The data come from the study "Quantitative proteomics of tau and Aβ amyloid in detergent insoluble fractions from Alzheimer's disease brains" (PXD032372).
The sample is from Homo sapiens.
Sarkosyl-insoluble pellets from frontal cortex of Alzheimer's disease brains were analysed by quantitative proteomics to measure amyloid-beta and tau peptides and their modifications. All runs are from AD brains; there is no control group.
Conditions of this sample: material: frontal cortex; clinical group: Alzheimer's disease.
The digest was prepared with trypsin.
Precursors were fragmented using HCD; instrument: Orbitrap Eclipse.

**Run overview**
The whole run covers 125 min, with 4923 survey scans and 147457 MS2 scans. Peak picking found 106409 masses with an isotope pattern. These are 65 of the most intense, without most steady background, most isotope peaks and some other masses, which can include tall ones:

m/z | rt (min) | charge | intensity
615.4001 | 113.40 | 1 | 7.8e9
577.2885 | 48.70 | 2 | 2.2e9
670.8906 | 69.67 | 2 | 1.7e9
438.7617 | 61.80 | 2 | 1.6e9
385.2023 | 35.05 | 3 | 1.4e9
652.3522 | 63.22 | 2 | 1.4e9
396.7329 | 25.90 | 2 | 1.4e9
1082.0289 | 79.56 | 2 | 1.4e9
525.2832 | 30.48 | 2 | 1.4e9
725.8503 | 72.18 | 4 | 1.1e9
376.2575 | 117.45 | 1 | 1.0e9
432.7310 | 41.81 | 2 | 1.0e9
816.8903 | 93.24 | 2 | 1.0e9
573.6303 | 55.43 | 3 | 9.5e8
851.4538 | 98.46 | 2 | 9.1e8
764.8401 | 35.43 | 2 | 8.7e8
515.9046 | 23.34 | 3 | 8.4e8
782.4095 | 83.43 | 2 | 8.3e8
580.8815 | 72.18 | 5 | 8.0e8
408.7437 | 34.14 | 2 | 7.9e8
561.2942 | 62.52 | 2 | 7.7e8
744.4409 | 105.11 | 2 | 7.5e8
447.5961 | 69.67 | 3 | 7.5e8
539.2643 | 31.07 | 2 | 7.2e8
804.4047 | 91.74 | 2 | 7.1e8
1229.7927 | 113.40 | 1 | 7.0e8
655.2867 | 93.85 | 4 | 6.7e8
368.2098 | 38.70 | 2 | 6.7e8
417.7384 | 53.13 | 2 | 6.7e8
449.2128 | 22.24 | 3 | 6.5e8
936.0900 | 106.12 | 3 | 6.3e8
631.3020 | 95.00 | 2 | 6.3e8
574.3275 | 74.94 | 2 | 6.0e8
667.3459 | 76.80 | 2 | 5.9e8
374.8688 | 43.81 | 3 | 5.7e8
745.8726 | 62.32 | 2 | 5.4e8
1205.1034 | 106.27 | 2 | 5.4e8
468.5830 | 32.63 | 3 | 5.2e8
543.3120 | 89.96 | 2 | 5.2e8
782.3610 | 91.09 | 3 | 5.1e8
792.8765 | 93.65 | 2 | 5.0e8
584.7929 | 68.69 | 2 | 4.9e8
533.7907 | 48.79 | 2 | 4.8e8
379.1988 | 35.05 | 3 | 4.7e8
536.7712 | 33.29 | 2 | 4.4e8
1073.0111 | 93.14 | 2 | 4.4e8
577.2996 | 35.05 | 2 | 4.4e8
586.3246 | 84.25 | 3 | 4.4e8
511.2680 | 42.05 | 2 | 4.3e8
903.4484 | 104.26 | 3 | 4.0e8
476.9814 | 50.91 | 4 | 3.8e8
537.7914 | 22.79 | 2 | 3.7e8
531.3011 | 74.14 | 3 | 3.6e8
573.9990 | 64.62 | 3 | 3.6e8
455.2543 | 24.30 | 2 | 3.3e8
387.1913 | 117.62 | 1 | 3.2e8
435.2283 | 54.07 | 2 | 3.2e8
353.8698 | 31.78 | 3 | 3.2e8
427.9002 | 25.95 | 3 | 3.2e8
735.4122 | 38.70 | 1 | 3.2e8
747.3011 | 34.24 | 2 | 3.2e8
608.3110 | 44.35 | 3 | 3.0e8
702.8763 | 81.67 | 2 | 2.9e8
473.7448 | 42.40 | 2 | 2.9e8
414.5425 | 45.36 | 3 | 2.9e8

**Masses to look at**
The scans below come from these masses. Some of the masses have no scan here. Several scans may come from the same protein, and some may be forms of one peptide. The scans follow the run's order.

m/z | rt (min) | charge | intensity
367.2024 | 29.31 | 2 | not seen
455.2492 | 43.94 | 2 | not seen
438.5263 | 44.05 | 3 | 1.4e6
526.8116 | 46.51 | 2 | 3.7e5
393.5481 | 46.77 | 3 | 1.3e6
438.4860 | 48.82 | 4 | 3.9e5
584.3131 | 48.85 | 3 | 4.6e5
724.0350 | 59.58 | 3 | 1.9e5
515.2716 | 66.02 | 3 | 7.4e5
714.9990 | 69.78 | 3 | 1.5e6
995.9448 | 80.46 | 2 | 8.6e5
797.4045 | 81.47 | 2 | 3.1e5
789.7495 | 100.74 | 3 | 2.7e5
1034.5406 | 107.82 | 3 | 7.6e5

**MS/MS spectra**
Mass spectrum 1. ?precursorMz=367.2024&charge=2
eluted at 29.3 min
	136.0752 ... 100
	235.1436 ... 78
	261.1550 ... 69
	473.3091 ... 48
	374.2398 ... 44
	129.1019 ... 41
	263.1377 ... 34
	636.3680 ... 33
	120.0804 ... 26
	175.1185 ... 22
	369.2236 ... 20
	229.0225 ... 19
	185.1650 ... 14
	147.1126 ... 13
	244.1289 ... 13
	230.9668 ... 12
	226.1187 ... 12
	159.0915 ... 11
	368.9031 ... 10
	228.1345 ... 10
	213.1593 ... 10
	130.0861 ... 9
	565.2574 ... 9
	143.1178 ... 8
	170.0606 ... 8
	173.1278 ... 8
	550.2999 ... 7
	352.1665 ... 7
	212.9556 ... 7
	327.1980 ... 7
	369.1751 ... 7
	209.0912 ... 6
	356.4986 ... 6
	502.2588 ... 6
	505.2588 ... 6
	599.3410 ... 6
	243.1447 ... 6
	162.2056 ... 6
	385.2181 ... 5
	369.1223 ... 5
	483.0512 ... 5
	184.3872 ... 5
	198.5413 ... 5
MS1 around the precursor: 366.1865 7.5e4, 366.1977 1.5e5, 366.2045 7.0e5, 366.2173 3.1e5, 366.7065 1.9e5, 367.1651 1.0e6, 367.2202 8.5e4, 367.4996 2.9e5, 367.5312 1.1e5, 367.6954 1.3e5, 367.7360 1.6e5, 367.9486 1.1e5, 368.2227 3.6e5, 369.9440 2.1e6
Assignments: -
Proposed sequence: unknown

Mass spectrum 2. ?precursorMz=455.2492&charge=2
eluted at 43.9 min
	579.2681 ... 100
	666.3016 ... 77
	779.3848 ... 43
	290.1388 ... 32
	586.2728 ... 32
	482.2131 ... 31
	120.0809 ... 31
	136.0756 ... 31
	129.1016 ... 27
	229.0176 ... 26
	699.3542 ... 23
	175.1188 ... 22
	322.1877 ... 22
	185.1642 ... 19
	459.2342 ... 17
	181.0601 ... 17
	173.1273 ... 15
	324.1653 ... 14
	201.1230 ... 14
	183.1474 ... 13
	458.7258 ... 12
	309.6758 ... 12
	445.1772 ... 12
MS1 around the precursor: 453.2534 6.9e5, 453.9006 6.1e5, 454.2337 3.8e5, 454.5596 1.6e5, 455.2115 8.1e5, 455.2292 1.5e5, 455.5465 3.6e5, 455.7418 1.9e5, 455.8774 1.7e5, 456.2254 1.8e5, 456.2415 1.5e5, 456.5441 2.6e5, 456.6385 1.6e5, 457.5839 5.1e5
Assignments: -
Proposed sequence: none found

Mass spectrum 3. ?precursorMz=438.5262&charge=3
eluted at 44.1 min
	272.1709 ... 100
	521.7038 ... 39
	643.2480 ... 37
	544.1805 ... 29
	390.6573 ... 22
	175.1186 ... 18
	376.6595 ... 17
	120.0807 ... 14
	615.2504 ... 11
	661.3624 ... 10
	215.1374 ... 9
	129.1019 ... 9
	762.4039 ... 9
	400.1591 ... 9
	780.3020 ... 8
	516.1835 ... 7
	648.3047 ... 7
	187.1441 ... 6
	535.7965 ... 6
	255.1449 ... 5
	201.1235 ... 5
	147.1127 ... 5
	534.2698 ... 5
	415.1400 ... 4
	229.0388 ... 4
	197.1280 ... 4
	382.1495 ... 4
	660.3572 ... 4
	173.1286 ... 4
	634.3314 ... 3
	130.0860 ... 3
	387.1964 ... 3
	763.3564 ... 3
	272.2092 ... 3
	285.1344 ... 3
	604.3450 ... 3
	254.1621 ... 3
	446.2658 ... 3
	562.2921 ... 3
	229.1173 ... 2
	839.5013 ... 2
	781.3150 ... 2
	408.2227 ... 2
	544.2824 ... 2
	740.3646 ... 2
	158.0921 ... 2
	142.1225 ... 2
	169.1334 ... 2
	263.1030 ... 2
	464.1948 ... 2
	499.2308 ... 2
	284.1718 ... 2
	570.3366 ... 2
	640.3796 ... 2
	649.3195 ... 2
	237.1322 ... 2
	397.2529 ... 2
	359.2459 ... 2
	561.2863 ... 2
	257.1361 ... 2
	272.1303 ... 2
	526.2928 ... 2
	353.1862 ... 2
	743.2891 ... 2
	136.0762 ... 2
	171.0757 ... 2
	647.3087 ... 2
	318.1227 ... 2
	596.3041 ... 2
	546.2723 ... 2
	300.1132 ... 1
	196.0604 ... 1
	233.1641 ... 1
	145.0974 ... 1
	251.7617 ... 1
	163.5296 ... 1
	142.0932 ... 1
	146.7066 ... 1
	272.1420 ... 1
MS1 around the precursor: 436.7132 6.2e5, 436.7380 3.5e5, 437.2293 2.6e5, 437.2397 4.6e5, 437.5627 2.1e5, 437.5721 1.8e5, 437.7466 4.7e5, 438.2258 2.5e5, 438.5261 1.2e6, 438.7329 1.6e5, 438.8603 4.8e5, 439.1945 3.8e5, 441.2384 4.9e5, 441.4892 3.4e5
Assignments: 175.1186: y1, 272.1709: y2, 387.1964: y3, 534.2698: y4, 300.1132: b2, 415.1400: b3, 544.1805: b4, 643.2480: b5, 780.3020: b6, 390.6573: b6++, 464.1948: b7++, 521.7038: b8++, 158.0921: y1-NH3, 254.1621: y2-H2O, 255.1449: y2-NH3, 382.1495: b6-NH3++, 516.1835: a4, 615.2504: a5, 201.1235: int EV-CO, 229.1173: int EV, 237.1322: int VH, 263.1030: int FD, 285.1344: int HF, 400.1591: int HFD, 499.2308: int VHFD, 120.0807: immonium F
Proposed sequence: C[Pyro-carbamidomethyl]RDEVHFDPR, 0.75

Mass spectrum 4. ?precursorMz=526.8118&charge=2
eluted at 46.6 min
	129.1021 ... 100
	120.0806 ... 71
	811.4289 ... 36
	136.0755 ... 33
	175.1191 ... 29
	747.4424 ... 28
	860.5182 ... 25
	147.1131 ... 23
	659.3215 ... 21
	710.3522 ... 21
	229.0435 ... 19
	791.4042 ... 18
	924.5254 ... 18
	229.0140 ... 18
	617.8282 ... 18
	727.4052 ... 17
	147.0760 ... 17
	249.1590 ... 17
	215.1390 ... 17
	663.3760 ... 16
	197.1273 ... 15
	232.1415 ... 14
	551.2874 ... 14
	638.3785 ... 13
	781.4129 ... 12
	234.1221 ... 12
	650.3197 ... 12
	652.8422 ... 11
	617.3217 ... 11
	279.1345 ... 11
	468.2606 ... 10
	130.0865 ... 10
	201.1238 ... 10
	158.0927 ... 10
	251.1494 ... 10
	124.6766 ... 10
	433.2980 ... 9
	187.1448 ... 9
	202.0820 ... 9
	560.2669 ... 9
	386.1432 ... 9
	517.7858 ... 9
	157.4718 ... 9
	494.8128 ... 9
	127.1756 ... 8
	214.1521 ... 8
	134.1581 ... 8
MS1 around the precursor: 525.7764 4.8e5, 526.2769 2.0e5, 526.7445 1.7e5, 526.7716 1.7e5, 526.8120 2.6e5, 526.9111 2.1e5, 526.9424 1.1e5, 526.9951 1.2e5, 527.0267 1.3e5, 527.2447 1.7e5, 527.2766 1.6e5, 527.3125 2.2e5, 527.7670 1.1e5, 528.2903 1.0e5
Assignments: -
Proposed sequence: no reliable match

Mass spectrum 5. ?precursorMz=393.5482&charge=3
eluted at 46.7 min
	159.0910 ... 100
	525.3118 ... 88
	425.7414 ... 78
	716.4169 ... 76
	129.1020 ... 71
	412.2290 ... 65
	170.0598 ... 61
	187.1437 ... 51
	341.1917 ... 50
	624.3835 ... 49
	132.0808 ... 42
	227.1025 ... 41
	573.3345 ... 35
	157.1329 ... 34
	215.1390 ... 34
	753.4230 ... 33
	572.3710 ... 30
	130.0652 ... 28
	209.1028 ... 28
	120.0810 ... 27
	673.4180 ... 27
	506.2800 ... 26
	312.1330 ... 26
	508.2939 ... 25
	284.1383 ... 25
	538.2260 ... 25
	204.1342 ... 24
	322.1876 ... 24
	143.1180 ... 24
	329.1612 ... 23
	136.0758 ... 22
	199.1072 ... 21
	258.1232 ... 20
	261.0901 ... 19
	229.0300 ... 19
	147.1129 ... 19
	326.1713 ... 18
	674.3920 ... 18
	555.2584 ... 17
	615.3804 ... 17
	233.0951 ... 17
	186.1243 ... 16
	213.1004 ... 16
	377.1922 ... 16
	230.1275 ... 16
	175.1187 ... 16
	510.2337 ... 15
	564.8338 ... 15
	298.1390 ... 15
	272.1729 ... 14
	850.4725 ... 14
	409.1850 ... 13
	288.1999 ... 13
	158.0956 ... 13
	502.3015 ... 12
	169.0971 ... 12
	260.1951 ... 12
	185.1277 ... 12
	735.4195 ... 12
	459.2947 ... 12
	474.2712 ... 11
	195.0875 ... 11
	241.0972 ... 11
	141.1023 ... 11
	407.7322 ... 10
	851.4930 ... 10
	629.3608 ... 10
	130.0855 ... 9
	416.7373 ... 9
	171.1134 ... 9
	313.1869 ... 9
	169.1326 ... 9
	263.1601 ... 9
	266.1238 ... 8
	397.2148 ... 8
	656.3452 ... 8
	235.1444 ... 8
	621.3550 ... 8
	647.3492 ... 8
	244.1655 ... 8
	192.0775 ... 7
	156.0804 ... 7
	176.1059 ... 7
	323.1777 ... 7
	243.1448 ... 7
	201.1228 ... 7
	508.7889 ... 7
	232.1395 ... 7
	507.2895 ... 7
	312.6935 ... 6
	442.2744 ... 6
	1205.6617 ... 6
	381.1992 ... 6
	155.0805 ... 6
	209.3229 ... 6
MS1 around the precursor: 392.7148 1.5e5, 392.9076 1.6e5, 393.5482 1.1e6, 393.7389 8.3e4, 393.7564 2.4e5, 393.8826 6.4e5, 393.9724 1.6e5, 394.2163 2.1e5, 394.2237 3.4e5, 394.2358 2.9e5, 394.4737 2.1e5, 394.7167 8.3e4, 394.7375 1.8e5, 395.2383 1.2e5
Assignments: 147.1129: y1, 204.1342: y2, 341.1917: y3, 412.2290: y4, 525.3118: y5, 263.1601: y5++, 624.3835: y6, 312.6935: y6++, 753.4230: y7, 850.4725: y8, 425.7414: y8++, 258.1232: b2, 329.1612: b3, 555.2584: b5, 129.1020: y1-H2O, 130.0855: y1-NH3, 186.1243: y2-H2O, 735.4195: y7-H2O, 416.7373: y8-H2O++, 230.1275: a2, 266.1238: int AHG, 298.1390: int APE, 322.1876: int IAH, 326.1713: int PEV, 647.3492: int PEVIAH, 159.0910: immonium W
Proposed sequence: WAAPEVIAHGK, 0.99

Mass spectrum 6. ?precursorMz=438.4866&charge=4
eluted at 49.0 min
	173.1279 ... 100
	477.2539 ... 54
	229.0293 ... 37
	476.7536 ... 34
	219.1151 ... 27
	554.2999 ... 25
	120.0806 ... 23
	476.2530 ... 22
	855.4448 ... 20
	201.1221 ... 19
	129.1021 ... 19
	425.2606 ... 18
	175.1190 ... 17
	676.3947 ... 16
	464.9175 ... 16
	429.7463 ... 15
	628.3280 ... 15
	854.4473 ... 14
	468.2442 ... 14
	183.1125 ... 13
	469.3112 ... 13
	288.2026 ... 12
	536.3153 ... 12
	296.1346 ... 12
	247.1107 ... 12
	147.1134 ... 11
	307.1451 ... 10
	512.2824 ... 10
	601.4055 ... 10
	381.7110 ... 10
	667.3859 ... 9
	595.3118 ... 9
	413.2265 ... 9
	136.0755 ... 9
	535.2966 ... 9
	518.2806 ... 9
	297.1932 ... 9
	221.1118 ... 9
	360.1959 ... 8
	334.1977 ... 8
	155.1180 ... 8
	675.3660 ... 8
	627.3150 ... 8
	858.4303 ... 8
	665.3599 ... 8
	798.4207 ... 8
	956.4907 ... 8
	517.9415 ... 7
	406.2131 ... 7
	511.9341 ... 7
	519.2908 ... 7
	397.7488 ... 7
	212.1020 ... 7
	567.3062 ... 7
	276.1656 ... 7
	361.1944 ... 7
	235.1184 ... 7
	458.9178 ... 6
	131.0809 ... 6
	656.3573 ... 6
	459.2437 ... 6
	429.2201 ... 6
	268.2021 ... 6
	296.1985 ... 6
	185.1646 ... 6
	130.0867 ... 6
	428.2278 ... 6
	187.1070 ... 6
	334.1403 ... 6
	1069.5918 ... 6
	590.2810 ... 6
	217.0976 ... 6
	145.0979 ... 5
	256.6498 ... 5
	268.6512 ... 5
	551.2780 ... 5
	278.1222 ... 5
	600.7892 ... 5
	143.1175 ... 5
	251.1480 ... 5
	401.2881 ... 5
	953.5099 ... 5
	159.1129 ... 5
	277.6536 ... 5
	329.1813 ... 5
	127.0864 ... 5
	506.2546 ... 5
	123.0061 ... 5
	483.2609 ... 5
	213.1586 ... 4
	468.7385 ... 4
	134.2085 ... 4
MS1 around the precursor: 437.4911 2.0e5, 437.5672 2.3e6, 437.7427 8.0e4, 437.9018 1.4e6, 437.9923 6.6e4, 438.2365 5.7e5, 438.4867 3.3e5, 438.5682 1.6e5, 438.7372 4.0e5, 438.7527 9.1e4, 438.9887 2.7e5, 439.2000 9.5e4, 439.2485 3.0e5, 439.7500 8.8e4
Assignments: 147.1134: y1, 307.1451: y2, 406.2131: y3, 519.2908: y4, 656.3573: y5, 429.2201: y7++, 956.4907: y8, 1069.5918: y9, 535.2966: y9++, 464.9175: y12+++, 201.1221: b2, 129.1021: y1-H2O, 130.0867: y1-NH3, 183.1125: b2-H2O, 173.1279: a2, 296.1346: int SAH
Proposed sequence: SLSAHSVLVNSHLVC[Carbamidomethyl]K, 0.99

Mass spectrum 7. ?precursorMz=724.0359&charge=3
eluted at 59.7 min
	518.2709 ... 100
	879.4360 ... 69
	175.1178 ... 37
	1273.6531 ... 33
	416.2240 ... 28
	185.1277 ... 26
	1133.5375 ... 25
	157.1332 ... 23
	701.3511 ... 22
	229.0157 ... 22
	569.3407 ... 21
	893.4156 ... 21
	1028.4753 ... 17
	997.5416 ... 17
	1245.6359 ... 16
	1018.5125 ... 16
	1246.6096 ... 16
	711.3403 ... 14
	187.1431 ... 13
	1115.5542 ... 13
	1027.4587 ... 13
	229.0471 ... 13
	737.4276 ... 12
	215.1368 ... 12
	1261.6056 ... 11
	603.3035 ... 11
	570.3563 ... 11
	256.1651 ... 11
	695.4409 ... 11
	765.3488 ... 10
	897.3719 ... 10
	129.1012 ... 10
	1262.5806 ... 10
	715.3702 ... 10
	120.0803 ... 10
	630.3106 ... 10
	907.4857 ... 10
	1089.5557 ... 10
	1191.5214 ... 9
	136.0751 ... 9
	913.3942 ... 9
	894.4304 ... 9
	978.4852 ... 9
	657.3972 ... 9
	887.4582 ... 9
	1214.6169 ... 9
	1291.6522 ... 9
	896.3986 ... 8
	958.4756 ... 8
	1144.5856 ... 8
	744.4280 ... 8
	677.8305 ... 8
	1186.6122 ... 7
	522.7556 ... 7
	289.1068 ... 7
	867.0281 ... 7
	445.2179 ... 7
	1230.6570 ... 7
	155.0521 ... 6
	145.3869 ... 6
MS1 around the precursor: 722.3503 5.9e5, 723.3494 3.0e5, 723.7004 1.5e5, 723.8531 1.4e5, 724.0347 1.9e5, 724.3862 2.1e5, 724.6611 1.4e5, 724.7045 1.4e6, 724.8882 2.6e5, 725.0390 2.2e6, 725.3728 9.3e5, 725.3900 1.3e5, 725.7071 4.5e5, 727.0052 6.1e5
Assignments: 570.3563: y6, 657.3972: y7, 744.4280: y8, 907.4857: y9, 518.2709: y10++, 978.4852: y18++, 765.3488: b7, 893.4156: b8, 129.1012: y1-H2O, 1018.5125: y10-NH3, 136.0751: immonium Y
Proposed sequence: RGTGYTEQLQQYSSPGLGVK with an M+1 precursor, 0.90

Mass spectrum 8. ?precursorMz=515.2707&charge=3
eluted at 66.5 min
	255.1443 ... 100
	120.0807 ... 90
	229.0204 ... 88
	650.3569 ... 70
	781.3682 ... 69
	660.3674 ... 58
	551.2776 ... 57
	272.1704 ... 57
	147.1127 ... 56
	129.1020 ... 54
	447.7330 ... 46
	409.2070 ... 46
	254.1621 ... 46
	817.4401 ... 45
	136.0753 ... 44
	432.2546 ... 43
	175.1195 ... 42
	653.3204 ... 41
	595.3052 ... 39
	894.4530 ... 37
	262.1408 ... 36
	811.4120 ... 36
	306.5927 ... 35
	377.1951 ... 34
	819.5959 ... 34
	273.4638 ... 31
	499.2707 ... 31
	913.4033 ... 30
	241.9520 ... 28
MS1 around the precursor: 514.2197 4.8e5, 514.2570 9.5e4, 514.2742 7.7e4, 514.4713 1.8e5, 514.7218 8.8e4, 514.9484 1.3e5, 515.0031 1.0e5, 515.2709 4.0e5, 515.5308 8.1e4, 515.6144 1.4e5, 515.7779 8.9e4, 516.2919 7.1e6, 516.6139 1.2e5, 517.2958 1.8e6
Assignments: 147.1127: y1, 262.1408: y2, 409.2070: y3, 551.2776: y5, 650.3569: y6, 254.1621: b2, 653.3204: b5, 781.3682: b6, 894.4530: b7, 447.7330: b7++, 129.1020: y1-H2O, 120.0807: immonium F
Proposed sequence: RPHFDQLVAAFDK, 0.99

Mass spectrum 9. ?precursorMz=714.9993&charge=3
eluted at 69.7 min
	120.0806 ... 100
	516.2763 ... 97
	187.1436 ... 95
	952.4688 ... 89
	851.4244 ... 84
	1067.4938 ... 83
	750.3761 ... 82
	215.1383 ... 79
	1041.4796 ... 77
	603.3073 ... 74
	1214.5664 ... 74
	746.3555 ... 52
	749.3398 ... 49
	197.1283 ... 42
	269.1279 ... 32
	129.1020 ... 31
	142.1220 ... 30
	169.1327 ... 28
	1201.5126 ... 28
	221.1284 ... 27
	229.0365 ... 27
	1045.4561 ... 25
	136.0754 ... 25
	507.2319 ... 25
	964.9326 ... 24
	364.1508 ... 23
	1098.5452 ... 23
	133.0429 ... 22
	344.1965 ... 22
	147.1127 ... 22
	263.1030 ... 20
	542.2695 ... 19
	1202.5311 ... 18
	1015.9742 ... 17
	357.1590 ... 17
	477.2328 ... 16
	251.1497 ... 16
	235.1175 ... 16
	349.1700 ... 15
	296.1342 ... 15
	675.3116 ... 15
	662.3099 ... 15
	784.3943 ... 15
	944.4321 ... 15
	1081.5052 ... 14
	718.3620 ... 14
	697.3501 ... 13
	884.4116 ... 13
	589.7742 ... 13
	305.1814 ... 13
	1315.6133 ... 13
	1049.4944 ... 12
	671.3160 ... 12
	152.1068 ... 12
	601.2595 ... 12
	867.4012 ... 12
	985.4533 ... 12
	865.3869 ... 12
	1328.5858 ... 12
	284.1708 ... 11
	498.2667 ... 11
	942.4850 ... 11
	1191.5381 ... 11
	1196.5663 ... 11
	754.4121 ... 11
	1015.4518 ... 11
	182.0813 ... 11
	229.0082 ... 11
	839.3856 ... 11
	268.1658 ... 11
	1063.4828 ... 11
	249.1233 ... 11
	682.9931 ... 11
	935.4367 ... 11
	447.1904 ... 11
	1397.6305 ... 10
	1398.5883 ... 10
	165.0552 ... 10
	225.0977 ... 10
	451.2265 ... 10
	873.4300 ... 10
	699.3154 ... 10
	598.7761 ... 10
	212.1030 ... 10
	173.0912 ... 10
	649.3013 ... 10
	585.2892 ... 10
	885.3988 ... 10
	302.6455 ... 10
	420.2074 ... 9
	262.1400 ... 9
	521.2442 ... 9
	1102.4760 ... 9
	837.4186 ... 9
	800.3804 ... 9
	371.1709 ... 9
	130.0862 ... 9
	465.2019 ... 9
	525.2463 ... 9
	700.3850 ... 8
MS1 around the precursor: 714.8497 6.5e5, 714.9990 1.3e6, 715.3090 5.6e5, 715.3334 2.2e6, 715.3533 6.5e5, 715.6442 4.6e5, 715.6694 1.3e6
Assignments: 542.2695: y4, 671.3160: y5, 784.3943: y6, 944.4321: y7, 1041.4796: y8, 521.2442: y8++, 1201.5126: y9, 601.2595: y9++, 1397.6305: y11, 699.3154: y11++, 225.0977: b2, 296.1342: b3, 507.2319: b5, 302.6455: b6++, 675.3116: b7, 746.3555: b8, 942.4850: b10, 525.2463: y4-NH3, 867.4012: y15-NH3++, 718.3620: a8, 268.1658: int APV, 357.1590: int PVC[Carbamidomethyl], 371.1709: int PC[Carbamidomethyl]L, 451.2265: int PNPAA, 120.0806: immonium F, 133.0429: immonium C(cam), 136.0754: immonium Y
Proposed sequence: SHAPNPAAPVC[Carbamidomethyl]PC[Carbamidomethyl]LEGFYR, 0.99
Further peaks fit a co-eluting peptide: LTFDTTFSPNTGK, 2+, precursor 714.85. Ions: 147.1127: y1, 215.1383: b2, 305.1814: y3, 477.2328: b4, 516.2763: y5, 603.3073: y6, 750.3761: y7, 851.4244: y8, 952.4688: y9, 1067.4938: y10, 1214.5664: y11, 1315.6133: y12

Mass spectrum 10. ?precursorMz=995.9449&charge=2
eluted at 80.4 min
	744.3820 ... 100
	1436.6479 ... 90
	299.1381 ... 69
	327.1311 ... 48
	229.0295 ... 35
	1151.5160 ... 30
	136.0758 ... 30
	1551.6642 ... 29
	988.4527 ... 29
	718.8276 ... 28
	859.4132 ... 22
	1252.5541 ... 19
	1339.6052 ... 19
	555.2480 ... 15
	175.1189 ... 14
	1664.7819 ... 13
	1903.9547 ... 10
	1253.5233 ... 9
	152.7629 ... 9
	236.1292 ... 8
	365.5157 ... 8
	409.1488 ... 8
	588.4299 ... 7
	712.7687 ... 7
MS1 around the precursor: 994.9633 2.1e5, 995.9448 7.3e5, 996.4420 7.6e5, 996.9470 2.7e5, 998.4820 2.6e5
Assignments: 175.1189: y1, 744.3820: y6, 859.4132: y7, 988.4527: y8, 1151.5160: y9, 1252.5541: y10, 1339.6052: y11, 1436.6479: y12, 718.8276: y12++, 1551.6642: y13, 1664.7819: y14, 327.1311: b2, 555.2480: b4, 299.1381: a2, 136.0758: immonium Y
Proposed sequence: YYIDPSTYEDPC[Carbamidomethyl]QAIR, 0.99

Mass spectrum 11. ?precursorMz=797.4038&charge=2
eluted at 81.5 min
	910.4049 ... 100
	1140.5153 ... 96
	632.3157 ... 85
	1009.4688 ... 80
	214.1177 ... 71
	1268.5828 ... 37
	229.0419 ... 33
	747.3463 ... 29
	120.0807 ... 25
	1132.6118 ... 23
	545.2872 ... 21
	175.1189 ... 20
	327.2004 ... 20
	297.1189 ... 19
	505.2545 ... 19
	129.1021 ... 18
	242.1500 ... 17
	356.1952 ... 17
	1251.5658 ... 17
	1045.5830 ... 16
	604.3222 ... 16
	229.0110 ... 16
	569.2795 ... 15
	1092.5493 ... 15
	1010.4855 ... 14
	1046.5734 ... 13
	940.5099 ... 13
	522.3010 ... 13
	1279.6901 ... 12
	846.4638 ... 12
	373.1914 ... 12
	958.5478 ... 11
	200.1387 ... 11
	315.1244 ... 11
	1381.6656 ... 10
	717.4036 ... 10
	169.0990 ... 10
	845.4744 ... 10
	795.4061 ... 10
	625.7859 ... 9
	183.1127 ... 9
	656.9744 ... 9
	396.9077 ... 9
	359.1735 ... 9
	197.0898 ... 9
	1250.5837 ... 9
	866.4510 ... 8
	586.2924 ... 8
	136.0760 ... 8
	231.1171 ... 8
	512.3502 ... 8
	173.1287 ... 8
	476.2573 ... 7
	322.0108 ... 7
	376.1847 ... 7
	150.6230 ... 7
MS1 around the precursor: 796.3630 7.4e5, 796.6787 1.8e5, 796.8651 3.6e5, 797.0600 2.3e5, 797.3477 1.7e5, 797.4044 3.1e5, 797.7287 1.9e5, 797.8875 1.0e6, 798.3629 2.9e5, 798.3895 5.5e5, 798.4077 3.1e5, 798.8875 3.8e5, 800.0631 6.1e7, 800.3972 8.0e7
Assignments: 175.1189: y1, 505.2545: y4, 604.3222: y5, 717.4036: y6, 845.4744: y7, 958.5478: y8, 1045.5830: y9, 1132.6118: y10, 1279.6901: y11, 297.1189: b3-H2O, 120.0807: immonium F
Proposed sequence: EGQFSSLQLVAMQR, 0.99

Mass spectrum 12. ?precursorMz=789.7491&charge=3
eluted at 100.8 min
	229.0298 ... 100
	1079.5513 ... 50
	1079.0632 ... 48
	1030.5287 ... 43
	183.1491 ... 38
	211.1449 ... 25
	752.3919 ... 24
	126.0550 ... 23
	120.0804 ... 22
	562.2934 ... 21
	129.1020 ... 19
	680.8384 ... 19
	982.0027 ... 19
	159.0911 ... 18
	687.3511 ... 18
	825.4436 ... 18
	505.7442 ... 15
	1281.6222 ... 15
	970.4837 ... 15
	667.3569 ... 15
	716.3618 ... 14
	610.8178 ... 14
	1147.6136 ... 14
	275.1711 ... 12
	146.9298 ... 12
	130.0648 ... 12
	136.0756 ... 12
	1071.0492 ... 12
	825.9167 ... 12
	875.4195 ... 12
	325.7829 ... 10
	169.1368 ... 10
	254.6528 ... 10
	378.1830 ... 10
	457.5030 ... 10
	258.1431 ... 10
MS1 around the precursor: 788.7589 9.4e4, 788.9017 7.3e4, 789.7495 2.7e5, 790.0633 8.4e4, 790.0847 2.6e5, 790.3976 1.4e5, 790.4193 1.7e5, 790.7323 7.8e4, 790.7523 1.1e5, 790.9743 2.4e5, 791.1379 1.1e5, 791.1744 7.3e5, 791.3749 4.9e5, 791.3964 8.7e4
Assignments: 275.1711: y2, 562.2934: y4, 1147.6136: y9, 982.0027: y17++, 1030.5287: y18++, 687.3511: y18+++, 1079.0632: y19++, 211.1449: b2, 970.4837: b10, 610.8178: b12++, 667.3569: b13++, 129.1020: y1-H2O, 258.1431: y2-NH3, 183.1491: a2, 159.0911: immonium W
Proposed sequence: LPPPPGC[Carbamidomethyl]PPGLHLLMLDTWQK, 0.90

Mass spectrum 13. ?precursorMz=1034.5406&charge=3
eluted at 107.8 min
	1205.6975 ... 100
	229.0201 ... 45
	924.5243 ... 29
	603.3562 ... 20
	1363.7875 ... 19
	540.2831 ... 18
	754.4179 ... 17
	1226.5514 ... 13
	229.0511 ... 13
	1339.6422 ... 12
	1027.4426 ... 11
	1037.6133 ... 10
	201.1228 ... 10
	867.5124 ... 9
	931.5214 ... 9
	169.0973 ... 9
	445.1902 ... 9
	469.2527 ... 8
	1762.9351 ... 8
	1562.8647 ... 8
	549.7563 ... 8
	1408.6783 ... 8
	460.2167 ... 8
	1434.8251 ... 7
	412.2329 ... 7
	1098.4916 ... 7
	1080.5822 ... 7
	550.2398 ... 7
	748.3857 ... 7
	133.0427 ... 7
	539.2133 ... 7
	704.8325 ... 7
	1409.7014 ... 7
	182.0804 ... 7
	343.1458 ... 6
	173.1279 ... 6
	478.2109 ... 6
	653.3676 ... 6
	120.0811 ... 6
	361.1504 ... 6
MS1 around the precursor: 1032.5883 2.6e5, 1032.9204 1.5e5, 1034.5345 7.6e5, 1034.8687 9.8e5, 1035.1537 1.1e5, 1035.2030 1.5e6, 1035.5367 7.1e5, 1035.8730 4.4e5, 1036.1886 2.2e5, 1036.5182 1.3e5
Assignments: 412.2329: y3, 469.2527: y4, 540.2831: y5, 653.3676: y6, 754.4179: y7, 867.5124: y8, 924.5243: y9, 1037.6133: y10, 1205.6975: y12, 603.3562: y12++, 1562.8647: y15, 1762.9351: y17, 478.2109: b4, 1027.4426: b9, 1098.4916: b10, 1226.5514: b11, 1339.6422: b12, 1408.6783: b13-H2O, 169.0973: int PA, 173.1279: int LS-CO, 201.1228: int LS, 445.1902: int SLED, 120.0811: immonium F, 133.0427: immonium C(cam)
Proposed sequence: FGLC[Carbamidomethyl]TFSDVAQLSLEDLPALGITLAGHQK, 0.99

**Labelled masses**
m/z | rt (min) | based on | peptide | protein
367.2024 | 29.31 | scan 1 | unassigned | -
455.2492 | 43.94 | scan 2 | unassigned | -
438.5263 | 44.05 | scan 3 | C[Pyro-carbamidomethyl]RDEVHFDPR (uncertain) | EPHB6, if the peptide is right
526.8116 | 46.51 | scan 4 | unassigned | -
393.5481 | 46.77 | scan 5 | WAAPEVIAHGK | EPHB6
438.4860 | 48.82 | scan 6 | SLSAHSVLVNSHLVC[Carbamidomethyl]K | EPHB6
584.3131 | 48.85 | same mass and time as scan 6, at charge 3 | SLSAHSVLVNSHLVC[Carbamidomethyl]K | EPHB6
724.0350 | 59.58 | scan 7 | RGTGYTEQLQQYSSPGLGVK with an M+1 precursor | EPHB6
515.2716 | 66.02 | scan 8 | RPHFDQLVAAFDK | EPHB6
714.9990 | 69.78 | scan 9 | SHAPNPAAPVC[Carbamidomethyl]PC[Carbamidomethyl]LEGFYR | EPHB6
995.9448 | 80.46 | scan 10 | YYIDPSTYEDPC[Carbamidomethyl]QAIR | EPHB6
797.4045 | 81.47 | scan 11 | EGQFSSLQLVAMQR | EPHB6
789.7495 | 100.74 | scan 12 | LPPPPGC[Carbamidomethyl]PPGLHLLMLDTWQK | EPHB6
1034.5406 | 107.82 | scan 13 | FGLC[Carbamidomethyl]TFSDVAQLSLEDLPALGITLAGHQK | EPHB6

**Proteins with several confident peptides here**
- Scans 5, 6, 7, 8, 9, 10, 11, 12 and 13: 9 peptides of Ephrin type-B receptor 6 (EPHB6, O15197). These scans cover residues 338-356, 624-659, 764-777, 795-810, 827-837, 880-900, 905-917 and 972-1000 of its 1021 residues. Scan 3 may belong here too.